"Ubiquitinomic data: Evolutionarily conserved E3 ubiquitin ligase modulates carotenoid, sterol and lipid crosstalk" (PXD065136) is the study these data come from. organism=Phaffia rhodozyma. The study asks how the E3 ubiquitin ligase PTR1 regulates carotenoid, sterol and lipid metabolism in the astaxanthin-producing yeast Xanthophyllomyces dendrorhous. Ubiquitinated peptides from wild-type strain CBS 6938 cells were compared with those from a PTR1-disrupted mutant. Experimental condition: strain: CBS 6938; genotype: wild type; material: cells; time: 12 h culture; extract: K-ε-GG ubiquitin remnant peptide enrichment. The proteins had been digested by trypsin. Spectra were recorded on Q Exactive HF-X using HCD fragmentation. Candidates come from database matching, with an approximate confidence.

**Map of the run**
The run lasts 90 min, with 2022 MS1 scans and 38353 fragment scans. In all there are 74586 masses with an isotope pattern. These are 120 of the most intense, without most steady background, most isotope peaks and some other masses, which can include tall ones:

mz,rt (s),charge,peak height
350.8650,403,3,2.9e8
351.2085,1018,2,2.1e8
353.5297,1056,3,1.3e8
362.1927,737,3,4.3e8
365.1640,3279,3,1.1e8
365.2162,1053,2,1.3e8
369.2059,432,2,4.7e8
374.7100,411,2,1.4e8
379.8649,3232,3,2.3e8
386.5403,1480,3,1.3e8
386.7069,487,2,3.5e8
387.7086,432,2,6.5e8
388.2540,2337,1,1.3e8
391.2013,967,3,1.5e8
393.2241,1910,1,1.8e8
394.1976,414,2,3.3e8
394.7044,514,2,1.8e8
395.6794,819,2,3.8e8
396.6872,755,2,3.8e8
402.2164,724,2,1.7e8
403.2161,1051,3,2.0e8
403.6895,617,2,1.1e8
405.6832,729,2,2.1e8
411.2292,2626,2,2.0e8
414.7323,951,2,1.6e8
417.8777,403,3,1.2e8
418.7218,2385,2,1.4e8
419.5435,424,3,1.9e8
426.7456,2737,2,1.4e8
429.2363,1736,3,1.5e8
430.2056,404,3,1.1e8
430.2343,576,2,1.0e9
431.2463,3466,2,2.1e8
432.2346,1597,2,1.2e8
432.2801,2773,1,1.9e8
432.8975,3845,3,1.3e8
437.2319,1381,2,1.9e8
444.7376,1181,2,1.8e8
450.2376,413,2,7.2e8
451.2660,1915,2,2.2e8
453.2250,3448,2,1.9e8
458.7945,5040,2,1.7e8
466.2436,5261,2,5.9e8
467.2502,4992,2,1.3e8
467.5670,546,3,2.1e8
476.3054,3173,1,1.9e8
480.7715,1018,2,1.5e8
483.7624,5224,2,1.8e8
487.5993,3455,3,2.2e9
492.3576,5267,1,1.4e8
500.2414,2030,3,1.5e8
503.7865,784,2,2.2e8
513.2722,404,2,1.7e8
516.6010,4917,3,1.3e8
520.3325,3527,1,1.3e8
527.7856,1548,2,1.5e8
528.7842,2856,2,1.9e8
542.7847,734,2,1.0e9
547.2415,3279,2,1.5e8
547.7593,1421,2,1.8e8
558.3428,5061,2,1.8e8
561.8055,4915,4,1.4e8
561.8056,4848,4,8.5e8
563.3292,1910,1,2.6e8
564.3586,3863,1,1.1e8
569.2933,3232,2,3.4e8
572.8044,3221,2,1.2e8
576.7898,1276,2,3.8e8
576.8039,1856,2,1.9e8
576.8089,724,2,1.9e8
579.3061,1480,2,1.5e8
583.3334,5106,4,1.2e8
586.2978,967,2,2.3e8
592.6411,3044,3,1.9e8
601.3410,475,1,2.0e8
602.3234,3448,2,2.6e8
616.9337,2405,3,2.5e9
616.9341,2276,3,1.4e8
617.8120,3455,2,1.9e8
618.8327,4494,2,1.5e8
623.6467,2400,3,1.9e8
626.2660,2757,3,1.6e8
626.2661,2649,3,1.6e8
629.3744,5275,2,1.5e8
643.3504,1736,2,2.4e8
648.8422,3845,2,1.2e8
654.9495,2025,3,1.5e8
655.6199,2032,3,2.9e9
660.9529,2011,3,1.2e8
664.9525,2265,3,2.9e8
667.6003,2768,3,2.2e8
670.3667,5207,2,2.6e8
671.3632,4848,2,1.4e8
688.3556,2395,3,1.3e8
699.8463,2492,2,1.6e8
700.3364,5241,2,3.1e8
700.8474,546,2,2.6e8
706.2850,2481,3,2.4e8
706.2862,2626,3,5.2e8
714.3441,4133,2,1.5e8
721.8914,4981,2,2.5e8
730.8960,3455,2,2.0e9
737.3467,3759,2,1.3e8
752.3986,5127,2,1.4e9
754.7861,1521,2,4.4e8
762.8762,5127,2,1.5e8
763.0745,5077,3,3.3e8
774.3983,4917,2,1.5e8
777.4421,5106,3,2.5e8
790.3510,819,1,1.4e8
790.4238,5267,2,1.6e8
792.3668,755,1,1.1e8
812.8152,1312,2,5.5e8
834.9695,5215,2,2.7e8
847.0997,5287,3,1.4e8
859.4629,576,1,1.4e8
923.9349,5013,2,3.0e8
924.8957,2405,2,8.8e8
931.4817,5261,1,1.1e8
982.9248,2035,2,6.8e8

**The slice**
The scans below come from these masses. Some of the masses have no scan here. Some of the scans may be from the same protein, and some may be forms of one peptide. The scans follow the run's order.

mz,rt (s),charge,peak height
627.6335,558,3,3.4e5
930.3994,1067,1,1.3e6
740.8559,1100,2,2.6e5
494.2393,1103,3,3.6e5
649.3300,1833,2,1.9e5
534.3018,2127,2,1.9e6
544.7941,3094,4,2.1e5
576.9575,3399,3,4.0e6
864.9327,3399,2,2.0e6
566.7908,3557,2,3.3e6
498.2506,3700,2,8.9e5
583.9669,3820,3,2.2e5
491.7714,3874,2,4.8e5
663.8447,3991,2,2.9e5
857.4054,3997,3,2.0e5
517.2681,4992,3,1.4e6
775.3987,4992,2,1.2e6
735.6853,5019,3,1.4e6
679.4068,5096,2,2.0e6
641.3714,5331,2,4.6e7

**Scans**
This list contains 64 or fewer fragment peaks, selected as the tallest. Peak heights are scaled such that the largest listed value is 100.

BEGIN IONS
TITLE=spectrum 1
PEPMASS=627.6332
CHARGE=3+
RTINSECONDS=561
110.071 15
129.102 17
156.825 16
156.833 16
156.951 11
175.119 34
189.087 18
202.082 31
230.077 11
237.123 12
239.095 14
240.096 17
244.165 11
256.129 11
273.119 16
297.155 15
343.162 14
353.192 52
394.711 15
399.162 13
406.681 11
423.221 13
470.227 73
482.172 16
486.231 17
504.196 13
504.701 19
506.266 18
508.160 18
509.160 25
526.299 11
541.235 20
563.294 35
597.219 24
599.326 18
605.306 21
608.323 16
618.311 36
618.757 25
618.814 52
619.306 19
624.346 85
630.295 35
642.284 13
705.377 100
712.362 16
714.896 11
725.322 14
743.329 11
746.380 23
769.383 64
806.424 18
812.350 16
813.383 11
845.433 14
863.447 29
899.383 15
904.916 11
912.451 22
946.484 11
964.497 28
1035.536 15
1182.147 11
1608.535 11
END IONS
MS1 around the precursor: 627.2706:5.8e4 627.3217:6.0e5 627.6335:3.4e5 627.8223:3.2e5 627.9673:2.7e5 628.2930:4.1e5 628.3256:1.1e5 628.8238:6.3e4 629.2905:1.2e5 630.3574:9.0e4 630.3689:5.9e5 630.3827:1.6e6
Suggested sequence: SSSHAATTSSTGTPTTTASK (confidence 90%)
From: RNA helicase (A0A0F7SPM9, Phaffia rhodozyma)
Assignments: y6 at 608.32 | y7 at 705.38 | y7²⁺ at 353.19 | y8 at 806.42 | y9 at 863.45 | y10 at 964.50 | b4 at 399.16 | b6 at 541.24 | b7 at 642.28 | b8 at 743.33 | y1-H2O at 129.10 | y8-H2O²⁺ at 394.71 | y9-H2O at 845.43 | y9-H2O²⁺ at 423.22 | y10-H2O at 946.48 | b8-H2O at 725.32 | b9-H2O at 812.35 | b9-H2O²⁺ at 406.68 | b10-H2O at 899.38 | int. GTP at 256.13 | immonium H at 110.07

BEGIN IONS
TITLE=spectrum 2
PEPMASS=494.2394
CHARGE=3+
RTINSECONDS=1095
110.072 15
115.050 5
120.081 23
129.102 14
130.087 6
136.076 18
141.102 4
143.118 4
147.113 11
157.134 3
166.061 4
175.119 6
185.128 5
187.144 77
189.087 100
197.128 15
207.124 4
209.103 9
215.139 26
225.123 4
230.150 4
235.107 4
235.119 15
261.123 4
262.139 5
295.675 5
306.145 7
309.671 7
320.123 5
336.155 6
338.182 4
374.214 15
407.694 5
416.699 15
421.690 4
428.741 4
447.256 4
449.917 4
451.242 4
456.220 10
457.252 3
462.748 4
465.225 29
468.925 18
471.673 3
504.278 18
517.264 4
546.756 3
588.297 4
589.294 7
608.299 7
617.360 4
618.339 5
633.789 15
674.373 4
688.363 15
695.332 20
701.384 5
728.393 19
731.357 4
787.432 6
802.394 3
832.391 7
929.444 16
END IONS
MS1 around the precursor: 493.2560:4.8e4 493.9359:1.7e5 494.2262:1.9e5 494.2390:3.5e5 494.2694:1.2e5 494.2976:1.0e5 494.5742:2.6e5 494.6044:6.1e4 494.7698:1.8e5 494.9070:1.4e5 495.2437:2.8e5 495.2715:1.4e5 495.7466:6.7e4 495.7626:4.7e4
Suggested sequence: TISSYPHSSASSTR (confidence 99%)
From: Phosphatases ii (A0A0F7SPV4, Phaffia rhodozyma)
Assignments: y1 at 175.12 | y6 at 608.30 | y7 at 695.33 | y8 at 832.39 | y8²⁺ at 416.70 | y9 at 929.44 | y9²⁺ at 465.23 | y10²⁺ at 546.76 | y12²⁺ at 633.79 | b2 at 215.14 | y8-H2O²⁺ at 407.69 | y9-H2O²⁺ at 456.22 | b2-H2O at 197.13 | a2 at 187.14 | int. ST at 189.09 | int. PH-CO at 207.12 | int. PH at 235.12 | int. YP at 261.12 | immonium H at 110.07 | immonium Y at 136.08

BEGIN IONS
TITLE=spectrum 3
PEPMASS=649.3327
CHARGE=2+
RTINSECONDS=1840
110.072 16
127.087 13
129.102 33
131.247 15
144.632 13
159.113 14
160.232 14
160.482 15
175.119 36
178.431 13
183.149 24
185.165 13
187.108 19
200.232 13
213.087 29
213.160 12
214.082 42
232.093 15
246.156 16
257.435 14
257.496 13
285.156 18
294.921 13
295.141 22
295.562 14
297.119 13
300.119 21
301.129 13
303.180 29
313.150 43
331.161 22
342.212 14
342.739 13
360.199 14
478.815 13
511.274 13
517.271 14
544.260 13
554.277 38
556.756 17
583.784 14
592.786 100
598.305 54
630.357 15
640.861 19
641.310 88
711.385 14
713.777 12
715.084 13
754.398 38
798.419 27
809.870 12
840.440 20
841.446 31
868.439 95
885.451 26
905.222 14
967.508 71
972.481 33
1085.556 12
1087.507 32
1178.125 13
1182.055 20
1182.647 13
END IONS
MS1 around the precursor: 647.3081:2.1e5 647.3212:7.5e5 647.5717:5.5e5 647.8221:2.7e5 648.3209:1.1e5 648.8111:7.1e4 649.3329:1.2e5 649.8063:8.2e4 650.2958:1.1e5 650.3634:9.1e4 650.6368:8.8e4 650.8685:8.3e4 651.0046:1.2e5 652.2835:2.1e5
Suggested sequence: LPDSSSLSGAHAR (confidence 90%)
From: Homoaconitase, mitochondrial (A0A0F7SF17, Phaffia rhodozyma)
Assignments: y1 at 175.12 | y2 at 246.16 | y5 at 511.27 | y6 at 598.31 | y7 at 711.39 | y8 at 798.42 | y9 at 885.45 | y10 at 972.48 | y11 at 1087.51 | y11²⁺ at 544.26 | y12²⁺ at 592.79 | y9-NH3 at 868.44 | y12-H2O²⁺ at 583.78 | a2 at 183.15 | int. PDS at 300.12 | immonium H at 110.07

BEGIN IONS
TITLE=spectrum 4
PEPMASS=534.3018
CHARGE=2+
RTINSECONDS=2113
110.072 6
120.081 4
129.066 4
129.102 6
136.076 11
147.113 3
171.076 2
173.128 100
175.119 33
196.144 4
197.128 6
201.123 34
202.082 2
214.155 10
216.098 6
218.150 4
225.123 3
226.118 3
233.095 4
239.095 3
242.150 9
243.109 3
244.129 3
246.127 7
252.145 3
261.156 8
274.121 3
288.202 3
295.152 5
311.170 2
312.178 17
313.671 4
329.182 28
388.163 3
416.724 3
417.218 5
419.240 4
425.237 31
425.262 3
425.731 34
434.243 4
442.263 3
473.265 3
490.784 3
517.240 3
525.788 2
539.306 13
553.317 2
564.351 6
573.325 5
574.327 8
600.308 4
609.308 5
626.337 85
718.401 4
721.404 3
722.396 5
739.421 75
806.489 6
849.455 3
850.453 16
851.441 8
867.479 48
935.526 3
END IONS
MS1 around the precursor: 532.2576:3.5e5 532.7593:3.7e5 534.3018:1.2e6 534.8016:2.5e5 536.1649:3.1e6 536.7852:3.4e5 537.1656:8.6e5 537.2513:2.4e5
Suggested sequence: SLQISNIHR (confidence 99%)
From: Homoaconitase, mitochondrial (A0A0F7SF17, Phaffia rhodozyma)
Assignments: y1 at 175.12 | y2 at 312.18 | y3 at 425.26 | y4 at 539.31 | y5 at 626.34 | y5²⁺ at 313.67 | y6 at 739.42 | y7 at 867.48 | y7²⁺ at 434.24 | y8²⁺ at 490.78 | b2 at 201.12 | b3 at 329.18 | b4 at 442.26 | y2-NH3 at 295.15 | y5-NH3 at 609.31 | y6-H2O at 721.40 | y6-NH3 at 722.40 | y7-NH3 at 850.45 | y7-NH3²⁺ at 425.73 | b3-H2O at 311.17 | b4-NH3 at 425.24 | a2 at 173.13 | p-NH3²⁺ at 525.79 | int. SN at 202.08 | int. LQ-CO at 214.16 | int. LQ at 242.15 | immonium H at 110.07

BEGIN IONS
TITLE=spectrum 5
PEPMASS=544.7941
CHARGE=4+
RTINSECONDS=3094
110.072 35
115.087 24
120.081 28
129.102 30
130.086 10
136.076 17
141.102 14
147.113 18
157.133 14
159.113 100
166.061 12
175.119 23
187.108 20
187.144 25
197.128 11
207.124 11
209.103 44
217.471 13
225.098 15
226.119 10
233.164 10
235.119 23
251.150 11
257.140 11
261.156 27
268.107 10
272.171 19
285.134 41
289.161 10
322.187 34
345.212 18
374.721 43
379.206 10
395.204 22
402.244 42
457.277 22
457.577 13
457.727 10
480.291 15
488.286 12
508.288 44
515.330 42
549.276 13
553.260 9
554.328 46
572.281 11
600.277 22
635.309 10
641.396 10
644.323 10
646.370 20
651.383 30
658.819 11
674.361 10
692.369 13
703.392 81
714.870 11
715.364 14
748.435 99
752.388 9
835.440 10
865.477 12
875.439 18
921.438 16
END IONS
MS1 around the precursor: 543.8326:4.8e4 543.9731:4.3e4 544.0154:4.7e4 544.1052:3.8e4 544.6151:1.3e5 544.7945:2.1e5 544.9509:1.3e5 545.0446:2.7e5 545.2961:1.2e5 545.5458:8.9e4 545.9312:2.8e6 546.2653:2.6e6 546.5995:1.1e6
Suggested sequence: SVAHLPSTSSNPHIPPPPVNK (confidence 99%)
From: Uncharacterized protein (A0A0F7SM07, Phaffia rhodozyma)
Assignments: y1 at 147.11 | y2 at 261.16 | y4 at 457.28 | y5 at 554.33 | y6 at 651.38 | y7 at 748.44 | y7²⁺ at 374.72 | b2 at 187.11 | b4 at 395.20 | b5 at 508.29 | b7 at 692.37 | b14²⁺ at 714.87 | y1-H2O at 129.10 | y1-NH3 at 130.09 | b7-H2O at 674.36 | a2 at 159.11 | a5 at 480.29 | int. AHL at 322.19 | int. PPPPV at 488.29 | immonium H at 110.07

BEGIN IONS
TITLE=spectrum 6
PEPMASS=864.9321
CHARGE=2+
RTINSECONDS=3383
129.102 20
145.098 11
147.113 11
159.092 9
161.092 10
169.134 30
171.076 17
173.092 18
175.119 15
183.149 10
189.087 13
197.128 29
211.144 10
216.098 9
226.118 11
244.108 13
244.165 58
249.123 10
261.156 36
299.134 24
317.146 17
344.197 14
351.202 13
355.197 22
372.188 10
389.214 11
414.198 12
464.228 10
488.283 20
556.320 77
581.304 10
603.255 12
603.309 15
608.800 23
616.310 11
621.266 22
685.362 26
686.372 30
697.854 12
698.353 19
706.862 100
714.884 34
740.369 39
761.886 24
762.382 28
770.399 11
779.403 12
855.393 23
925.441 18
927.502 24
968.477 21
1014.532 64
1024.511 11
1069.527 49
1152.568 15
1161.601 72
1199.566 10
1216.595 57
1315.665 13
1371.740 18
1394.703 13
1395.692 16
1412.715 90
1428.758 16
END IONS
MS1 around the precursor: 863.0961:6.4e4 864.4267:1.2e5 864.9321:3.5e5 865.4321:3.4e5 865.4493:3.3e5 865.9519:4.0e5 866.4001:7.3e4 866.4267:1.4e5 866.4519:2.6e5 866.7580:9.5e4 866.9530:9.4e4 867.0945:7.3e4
Suggested sequence: TSQPVFTLDHDVQNK (confidence 99%)
From: Homoaconitase, mitochondrial (A0A0F7SF17, Phaffia rhodozyma)
Assignments: y1 at 147.11 | y2 at 261.16 | y3 at 389.21 | y4 at 488.28 | y5 at 603.31 | y6 at 740.37 | y7 at 855.39 | y8 at 968.48 | y9 at 1069.53 | y10 at 1216.60 | y10²⁺ at 608.80 | y11 at 1315.67 | y12 at 1412.72 | y12²⁺ at 706.86 | b2 at 189.09 | b3 at 317.15 | b4 at 414.20 | y1-H2O at 129.10 | y3-NH3 at 372.19 | y10-NH3 at 1199.57 | y12-H2O at 1394.70 | y12-NH3 at 1395.69 | y12-H2O²⁺ at 697.85 | y12-NH3²⁺ at 698.35 | y13-H2O²⁺ at 761.89 | y13-NH3²⁺ at 762.38 | b2-H2O at 171.08 | b3-H2O at 299.13 | a2 at 161.09 | int. PV-CO at 169.13 | int. PV at 197.13 | int. SQ at 216.10 | int. QP at 226.12 | int. FT at 249.12 | int. PVF at 344.20

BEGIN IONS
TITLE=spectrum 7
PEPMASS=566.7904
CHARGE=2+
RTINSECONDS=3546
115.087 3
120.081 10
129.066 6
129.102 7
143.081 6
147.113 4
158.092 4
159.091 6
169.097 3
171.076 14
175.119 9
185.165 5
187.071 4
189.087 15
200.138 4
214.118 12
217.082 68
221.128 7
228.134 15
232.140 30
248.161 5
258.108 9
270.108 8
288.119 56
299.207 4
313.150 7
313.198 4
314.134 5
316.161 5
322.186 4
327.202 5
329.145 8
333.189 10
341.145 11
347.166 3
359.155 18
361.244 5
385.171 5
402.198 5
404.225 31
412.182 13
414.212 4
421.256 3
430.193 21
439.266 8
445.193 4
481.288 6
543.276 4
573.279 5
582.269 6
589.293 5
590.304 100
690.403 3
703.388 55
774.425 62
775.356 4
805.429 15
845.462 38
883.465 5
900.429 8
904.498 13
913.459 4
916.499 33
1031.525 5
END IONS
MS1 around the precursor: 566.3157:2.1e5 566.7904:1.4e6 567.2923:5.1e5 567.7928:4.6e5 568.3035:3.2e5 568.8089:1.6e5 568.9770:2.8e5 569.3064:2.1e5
Suggested sequence: TDAAAIWATGR (confidence 99%)
From: Homoaconitase, mitochondrial (A0A0F7SF17, Phaffia rhodozyma)
Assignments: y1 at 175.12 | y2 at 232.14 | y3 at 333.19 | y4 at 404.23 | y5 at 590.30 | y6 at 703.39 | y7 at 774.43 | y8 at 845.46 | y9 at 916.50 | y10 at 1031.53 | b2 at 217.08 | b3 at 288.12 | b4 at 359.16 | b5 at 430.19 | b6 at 543.28 | y1-NH3 at 158.09 | y3-NH3 at 316.16 | y5-NH3 at 573.28 | b3-H2O at 270.11 | b4-H2O at 341.15 | b5-H2O at 412.18 | a2 at 189.09 | a5 at 402.20 | int. AA-CO at 115.09 | int. AA at 143.08 | int. DA at 187.07 | int. AAA at 214.12 | int. DAA at 258.11 | int. AAAI at 327.20 | int. DAAA at 329.15 | immonium W at 159.09

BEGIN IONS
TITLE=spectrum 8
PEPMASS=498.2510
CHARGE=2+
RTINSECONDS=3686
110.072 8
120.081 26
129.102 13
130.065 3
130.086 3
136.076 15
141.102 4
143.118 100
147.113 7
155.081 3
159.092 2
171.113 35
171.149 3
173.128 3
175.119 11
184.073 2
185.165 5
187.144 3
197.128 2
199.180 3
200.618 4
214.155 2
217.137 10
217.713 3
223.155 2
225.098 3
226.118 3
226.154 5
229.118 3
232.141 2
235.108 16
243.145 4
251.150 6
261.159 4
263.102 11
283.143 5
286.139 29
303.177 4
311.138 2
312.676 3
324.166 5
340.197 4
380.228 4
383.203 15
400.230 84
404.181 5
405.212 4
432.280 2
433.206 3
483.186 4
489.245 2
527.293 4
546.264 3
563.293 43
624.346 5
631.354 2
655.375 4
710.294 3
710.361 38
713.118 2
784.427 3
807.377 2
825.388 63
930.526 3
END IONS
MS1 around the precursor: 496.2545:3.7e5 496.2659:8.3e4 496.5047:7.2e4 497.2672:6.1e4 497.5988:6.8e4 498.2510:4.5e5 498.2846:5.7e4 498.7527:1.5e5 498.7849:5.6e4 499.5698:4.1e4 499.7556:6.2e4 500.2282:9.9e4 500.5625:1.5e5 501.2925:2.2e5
Suggested sequence: GIDFYPAGR (confidence 99%)
From: Homoaconitase, mitochondrial (A0A0F7SF17, Phaffia rhodozyma)
Assignments: y1 at 175.12 | y2 at 232.14 | y3 at 303.18 | y4 at 400.23 | y4²⁺ at 200.62 | y5 at 563.29 | y6 at 710.36 | y7 at 825.39 | b2 at 171.11 | b3 at 286.14 | b4 at 433.21 | y4-NH3 at 383.20 | y5-NH3 at 546.26 | y7-H2O at 807.38 | a2 at 143.12 | a4 at 405.21 | p-H2O²⁺ at 489.25 | int. PAG at 226.12 | int. ID at 229.12 | int. DF-CO at 235.11 | int. DF at 263.10 | int. FY-CO at 283.14 | int. FY at 311.14 | immonium F at 120.08 | immonium Y at 136.08

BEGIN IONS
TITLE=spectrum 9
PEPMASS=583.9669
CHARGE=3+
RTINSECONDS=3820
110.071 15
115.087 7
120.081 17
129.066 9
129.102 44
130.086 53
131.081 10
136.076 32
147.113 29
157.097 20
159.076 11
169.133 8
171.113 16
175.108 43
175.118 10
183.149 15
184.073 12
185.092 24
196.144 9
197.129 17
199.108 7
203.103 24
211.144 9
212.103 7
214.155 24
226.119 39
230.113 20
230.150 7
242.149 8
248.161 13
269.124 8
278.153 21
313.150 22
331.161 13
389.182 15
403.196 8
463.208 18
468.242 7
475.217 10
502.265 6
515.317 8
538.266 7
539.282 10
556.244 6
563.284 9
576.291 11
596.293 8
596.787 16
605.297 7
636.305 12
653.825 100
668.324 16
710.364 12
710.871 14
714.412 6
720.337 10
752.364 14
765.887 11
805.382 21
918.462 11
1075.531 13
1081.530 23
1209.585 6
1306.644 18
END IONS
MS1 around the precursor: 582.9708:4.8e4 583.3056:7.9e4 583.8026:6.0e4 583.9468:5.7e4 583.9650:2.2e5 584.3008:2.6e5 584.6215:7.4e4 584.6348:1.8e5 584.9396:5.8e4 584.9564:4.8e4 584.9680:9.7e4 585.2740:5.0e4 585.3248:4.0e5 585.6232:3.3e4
Suggested sequence: TTQLPQYLHEAGYTK (confidence 99%)
From: RNA helicase (A0A0F7SPM9, Phaffia rhodozyma)
Assignments: y1 at 147.11 | y2 at 248.16 | y4 at 468.24 | y5 at 539.28 | y6 at 668.32 | y7 at 805.38 | y7²⁺ at 403.20 | y8 at 918.46 | y9 at 1081.53 | y10 at 1209.59 | y10²⁺ at 605.30 | y11 at 1306.64 | y11²⁺ at 653.83 | y12²⁺ at 710.36 | b2 at 203.10 | b3 at 331.16 | y1-H2O at 129.10 | y1-NH3 at 130.09 | y2-H2O at 230.15 | y10-H2O²⁺ at 596.29 | y10-NH3²⁺ at 596.79 | y13-NH3²⁺ at 765.89 | b2-H2O at 185.09 | b3-H2O at 313.15 | a2 at 175.11 | int. AG at 129.07 | int. LP-CO at 183.15 | int. LP at 211.14 | int. TQ-H2O at 212.10 | int. QL-CO at 214.16 | int. PQ at 226.12 | int. TQ at 230.11 | int. QL at 242.15 | int. PQY at 389.18 | int. LPQY at 502.27 | immonium H at 110.07 | immonium Y at 136.08 | y12²⁺ M+1 at 710.87

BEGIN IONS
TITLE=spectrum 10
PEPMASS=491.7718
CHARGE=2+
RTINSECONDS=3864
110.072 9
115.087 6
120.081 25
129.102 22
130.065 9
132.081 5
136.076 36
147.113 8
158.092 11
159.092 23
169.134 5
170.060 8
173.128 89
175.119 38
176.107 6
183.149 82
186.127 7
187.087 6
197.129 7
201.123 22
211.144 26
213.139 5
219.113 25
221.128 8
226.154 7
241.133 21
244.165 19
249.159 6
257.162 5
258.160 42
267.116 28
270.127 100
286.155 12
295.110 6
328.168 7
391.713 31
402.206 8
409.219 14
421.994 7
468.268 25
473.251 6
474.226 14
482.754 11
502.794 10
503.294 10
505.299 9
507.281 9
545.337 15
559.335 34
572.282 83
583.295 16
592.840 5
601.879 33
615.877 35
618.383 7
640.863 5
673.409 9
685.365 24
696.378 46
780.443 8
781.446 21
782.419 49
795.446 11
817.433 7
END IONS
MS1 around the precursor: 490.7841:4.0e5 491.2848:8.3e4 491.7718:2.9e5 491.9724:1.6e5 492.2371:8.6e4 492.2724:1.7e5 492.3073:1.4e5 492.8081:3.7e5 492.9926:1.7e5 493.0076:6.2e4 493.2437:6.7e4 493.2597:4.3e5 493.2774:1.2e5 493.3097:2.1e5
Suggested sequence: SLPIYAYR (confidence 99%)
From: RNA helicase (A0A0F7SPM9, Phaffia rhodozyma)
Assignments: y1 at 175.12 | y3 at 409.22 | y4 at 572.28 | y5 at 685.37 | y6 at 782.42 | y6²⁺ at 391.71 | b2 at 201.12 | y1-NH3 at 158.09 | a2 at 173.13 | immonium Y at 136.08

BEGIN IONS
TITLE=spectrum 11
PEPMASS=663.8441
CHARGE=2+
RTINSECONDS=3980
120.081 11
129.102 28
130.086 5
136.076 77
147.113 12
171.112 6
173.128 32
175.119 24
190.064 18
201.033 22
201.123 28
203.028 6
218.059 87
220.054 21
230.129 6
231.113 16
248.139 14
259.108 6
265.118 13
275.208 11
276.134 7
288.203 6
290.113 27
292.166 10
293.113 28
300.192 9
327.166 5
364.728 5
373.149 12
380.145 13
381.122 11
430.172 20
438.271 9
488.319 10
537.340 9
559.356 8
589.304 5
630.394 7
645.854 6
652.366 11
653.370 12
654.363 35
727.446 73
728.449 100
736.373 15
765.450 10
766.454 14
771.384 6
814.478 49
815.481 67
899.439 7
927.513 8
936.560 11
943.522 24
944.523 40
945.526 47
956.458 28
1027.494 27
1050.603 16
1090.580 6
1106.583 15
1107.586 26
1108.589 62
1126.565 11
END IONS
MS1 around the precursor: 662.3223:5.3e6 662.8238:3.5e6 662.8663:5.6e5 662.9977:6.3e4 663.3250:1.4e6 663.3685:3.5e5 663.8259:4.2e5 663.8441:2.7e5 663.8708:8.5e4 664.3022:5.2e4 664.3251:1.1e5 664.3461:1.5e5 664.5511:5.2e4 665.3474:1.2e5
Suggested sequence: SIVAGYFQNTAR (confidence 99%)
From: RNA helicase (A0A0F7SPM9, Phaffia rhodozyma)
Assignments: y1 at 175.12 | y5 at 589.30 | y6 at 736.37 | y7 at 899.44 | y8 at 956.46 | y9 at 1027.49 | y10 at 1126.57 | b2 at 201.12 | b3 at 300.19 | a2 at 173.13 | immonium F at 120.08 | immonium Y at 136.08
Further peaks fit a co-eluting peptide: GC[Carbamidomethyl]YESPAASILR (2+, m/z 662.32): b2 at 218.06 | y2 at 288.20 | b3 at 381.12 | y4 at 488.32 | y5 at 559.36 | y6 at 630.39 | y7 at 727.45 | y8 at 814.48 | y9 at 943.52 | y10 at 1106.58

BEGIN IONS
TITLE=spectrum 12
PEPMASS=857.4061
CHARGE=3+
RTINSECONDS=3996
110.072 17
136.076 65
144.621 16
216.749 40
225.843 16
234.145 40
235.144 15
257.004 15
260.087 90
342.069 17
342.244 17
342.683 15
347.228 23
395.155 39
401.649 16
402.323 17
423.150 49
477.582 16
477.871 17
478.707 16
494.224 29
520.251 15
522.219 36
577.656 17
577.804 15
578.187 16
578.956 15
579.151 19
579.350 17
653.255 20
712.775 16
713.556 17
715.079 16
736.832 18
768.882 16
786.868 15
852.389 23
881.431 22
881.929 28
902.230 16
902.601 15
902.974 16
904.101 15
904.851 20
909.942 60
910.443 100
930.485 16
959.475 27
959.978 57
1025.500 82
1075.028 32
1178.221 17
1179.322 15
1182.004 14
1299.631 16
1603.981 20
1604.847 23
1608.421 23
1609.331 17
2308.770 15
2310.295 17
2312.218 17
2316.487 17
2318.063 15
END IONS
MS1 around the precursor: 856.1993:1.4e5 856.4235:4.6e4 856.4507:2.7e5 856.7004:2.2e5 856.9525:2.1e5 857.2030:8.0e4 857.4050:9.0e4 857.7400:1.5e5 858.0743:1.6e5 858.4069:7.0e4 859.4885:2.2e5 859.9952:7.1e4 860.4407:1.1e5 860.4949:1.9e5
Suggested sequence: SGDYVMVGPEHVMTHDNTGPVISK (confidence 90%)
From: Homoaconitase, mitochondrial (A0A0F7SF17, Phaffia rhodozyma)
Assignments: y2 at 234.15 | y3 at 347.23 | y9 at 930.49 | y12 at 1299.63 | y16²⁺ at 881.43 | y17²⁺ at 909.94 | y18²⁺ at 959.48 | b3 at 260.09 | b4 at 423.15 | b5 at 522.22 | b6 at 653.26 | a4 at 395.16 | a5 at 494.22 | immonium H at 110.07 | immonium Y at 136.08 | y16²⁺ M+1 at 881.93 | y17²⁺ M+1 at 910.44 | y18²⁺ M+1 at 959.98

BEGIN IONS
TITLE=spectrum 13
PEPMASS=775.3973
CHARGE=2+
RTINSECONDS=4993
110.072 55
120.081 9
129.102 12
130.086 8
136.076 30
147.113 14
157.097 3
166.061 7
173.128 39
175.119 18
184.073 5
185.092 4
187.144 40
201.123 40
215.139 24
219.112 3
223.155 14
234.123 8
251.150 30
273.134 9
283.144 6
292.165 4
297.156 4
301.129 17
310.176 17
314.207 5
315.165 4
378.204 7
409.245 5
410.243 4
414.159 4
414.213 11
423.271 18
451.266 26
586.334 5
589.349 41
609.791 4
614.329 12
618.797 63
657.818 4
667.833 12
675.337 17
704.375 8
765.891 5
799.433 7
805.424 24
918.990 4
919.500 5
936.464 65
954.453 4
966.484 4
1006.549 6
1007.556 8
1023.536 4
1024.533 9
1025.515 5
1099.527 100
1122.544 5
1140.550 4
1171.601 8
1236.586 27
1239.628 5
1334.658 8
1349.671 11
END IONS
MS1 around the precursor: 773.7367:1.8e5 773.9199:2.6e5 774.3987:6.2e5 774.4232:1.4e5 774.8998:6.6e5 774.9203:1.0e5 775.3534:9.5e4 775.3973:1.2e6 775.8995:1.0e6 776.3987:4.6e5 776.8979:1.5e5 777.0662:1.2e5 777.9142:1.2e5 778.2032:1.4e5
Suggested sequence: TVLHYMTDGMLLR (confidence 99%)
From: RNA helicase (A0A0F7SPM9, Phaffia rhodozyma)
Assignments: y1 at 175.12 | y5 at 589.35 | y6 at 704.38 | y7 at 805.42 | y8 at 936.46 | y9 at 1099.53 | y10 at 1236.59 | y10²⁺ at 618.80 | y11 at 1349.67 | y11²⁺ at 675.34 | b2 at 201.12 | b3 at 314.21 | b4 at 451.27 | b5 at 614.33 | y10-H2O²⁺ at 609.79 | a2 at 173.13 | a4 at 423.27 | a5 at 586.33 | int. LH-CO at 223.16 | int. LH at 251.15 | int. HY-CO at 273.13 | int. HY at 301.13 | int. LHY at 414.21 | immonium H at 110.07 | immonium Y at 136.08

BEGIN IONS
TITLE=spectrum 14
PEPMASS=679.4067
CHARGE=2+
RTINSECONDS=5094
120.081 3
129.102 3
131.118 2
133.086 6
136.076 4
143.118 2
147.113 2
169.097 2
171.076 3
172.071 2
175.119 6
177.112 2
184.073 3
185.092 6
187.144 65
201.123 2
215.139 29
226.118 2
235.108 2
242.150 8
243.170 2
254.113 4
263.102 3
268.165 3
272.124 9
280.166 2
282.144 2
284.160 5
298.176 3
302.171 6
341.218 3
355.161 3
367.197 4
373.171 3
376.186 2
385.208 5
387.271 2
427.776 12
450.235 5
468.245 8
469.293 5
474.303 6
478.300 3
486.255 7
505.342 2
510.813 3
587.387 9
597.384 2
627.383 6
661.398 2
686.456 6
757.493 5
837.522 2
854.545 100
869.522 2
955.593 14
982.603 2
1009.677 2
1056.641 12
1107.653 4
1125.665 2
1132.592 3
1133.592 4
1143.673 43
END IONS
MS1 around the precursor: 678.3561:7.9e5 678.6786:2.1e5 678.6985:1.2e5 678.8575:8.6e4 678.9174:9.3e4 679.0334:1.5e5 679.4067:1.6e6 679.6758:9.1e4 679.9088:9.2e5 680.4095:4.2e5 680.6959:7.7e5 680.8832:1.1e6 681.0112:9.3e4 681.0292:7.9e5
Suggested sequence: TLSTTPAVLSLVR (confidence 99%)
From: D-lactate dehydratase (A0A0F7SQC6, Phaffia rhodozyma)
Assignments: y1 at 175.12 | y3 at 387.27 | y4 at 474.30 | y5 at 587.39 | y6 at 686.46 | y7 at 757.49 | y8 at 854.55 | y8²⁺ at 427.78 | y9 at 955.59 | y9²⁺ at 478.30 | y10 at 1056.64 | y11 at 1143.67 | b2 at 215.14 | b3 at 302.17 | y8-NH3 at 837.52 | y9-H2O²⁺ at 469.29 | y11-H2O at 1125.67 | b3-H2O at 284.16 | b4-H2O at 385.21 | b5-H2O at 486.26 | a2 at 187.14 | int. PA at 169.10 | int. LS at 201.12 | int. PAV at 268.17

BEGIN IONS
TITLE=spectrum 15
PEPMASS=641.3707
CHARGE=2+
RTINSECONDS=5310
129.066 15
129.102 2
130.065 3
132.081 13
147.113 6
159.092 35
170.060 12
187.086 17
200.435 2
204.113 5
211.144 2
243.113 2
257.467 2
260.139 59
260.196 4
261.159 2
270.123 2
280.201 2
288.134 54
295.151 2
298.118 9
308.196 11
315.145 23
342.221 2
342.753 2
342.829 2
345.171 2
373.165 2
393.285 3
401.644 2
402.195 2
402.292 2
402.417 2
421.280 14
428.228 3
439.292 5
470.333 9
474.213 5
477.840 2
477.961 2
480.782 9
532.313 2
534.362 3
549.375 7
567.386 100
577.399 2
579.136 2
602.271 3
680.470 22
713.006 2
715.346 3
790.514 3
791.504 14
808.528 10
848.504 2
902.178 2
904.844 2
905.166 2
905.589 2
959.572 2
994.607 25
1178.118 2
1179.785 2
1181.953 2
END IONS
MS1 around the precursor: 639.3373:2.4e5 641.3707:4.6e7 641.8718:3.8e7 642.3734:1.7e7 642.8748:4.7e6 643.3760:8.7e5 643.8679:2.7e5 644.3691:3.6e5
Suggested sequence: TWWQIPPIIK (confidence 99%)
From: Homoaconitase, mitochondrial (A0A0F7SF17, Phaffia rhodozyma)
Assignments: y1 at 147.11 | y2 at 260.20 | y4 at 470.33 | y5 at 567.39 | y6 at 680.47 | y7 at 808.53 | y8 at 994.61 | b2 at 288.13 | b3 at 474.21 | b4 at 602.27 | y1-H2O at 129.10 | y7-NH3 at 791.50 | b2-H2O at 270.12 | a2 at 260.14 | int. IP at 211.14 | int. IPP at 308.20 | int. WQ at 315.15 | int. WW-CO at 345.17 | int. WW at 373.17 | int. IPPI at 421.28 | int. WQI at 428.23 | immonium W at 159.09

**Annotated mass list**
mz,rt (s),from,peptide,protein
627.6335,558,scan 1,SSSHAATTSSTGTPTTTASK,RNA helicase (A0A0F7SPM9)
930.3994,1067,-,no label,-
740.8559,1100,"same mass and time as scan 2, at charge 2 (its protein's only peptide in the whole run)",TISSYPHSSASSTR,Phosphatases ii (A0A0F7SPV4) (rests on one peptide)
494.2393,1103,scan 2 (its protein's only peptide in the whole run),TISSYPHSSASSTR,Phosphatases ii (A0A0F7SPV4) (rests on one peptide)
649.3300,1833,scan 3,LPDSSSLSGAHAR,"Homoaconitase, mitochondrial (A0A0F7SF17)"
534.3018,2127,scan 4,SLQISNIHR,"Homoaconitase, mitochondrial (A0A0F7SF17)"
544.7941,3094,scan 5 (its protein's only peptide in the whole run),SVAHLPSTSSNPHIPPPPVNK,Uncharacterized protein (A0A0F7SM07) (rests on one peptide)
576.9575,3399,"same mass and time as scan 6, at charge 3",TSQPVFTLDHDVQNK,"Homoaconitase, mitochondrial (A0A0F7SF17)"
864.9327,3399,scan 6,TSQPVFTLDHDVQNK,"Homoaconitase, mitochondrial (A0A0F7SF17)"
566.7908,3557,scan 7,TDAAAIWATGR,"Homoaconitase, mitochondrial (A0A0F7SF17)"
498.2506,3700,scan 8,GIDFYPAGR,"Homoaconitase, mitochondrial (A0A0F7SF17)"
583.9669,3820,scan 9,TTQLPQYLHEAGYTK,RNA helicase (A0A0F7SPM9)
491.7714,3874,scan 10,SLPIYAYR,RNA helicase (A0A0F7SPM9)
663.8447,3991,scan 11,SIVAGYFQNTAR,RNA helicase (A0A0F7SPM9)
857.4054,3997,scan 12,SGDYVMVGPEHVMTHDNTGPVISK,"Homoaconitase, mitochondrial (A0A0F7SF17)"
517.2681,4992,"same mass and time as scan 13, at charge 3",TVLHYMTDGMLLR,RNA helicase (A0A0F7SPM9)
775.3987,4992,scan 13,TVLHYMTDGMLLR,RNA helicase (A0A0F7SPM9)
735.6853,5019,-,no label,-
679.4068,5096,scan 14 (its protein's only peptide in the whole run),TLSTTPAVLSLVR,D-lactate dehydratase (A0A0F7SQC6) (rests on one peptide)
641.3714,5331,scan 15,TWWQIPPIIK,"Homoaconitase, mitochondrial (A0A0F7SF17)"

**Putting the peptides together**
- Scans 1, 9, 10, 11 and 13: 5 peptides of RNA helicase (A0A0F7SPM9, Phaffia rhodozyma). These scans cover residues 75-94, 468-475, 499-513, 561-573 and 1014-1025 of its 1118 residues.
- Scans 3, 4, 6, 7, 8, 12 and 15: 7 peptides of Homoaconitase, mitochondrial (A0A0F7SF17, Phaffia rhodozyma). These scans cover residues 47-70, 73-96, 115-123, 165-185 and 265-277 of its 711 residues.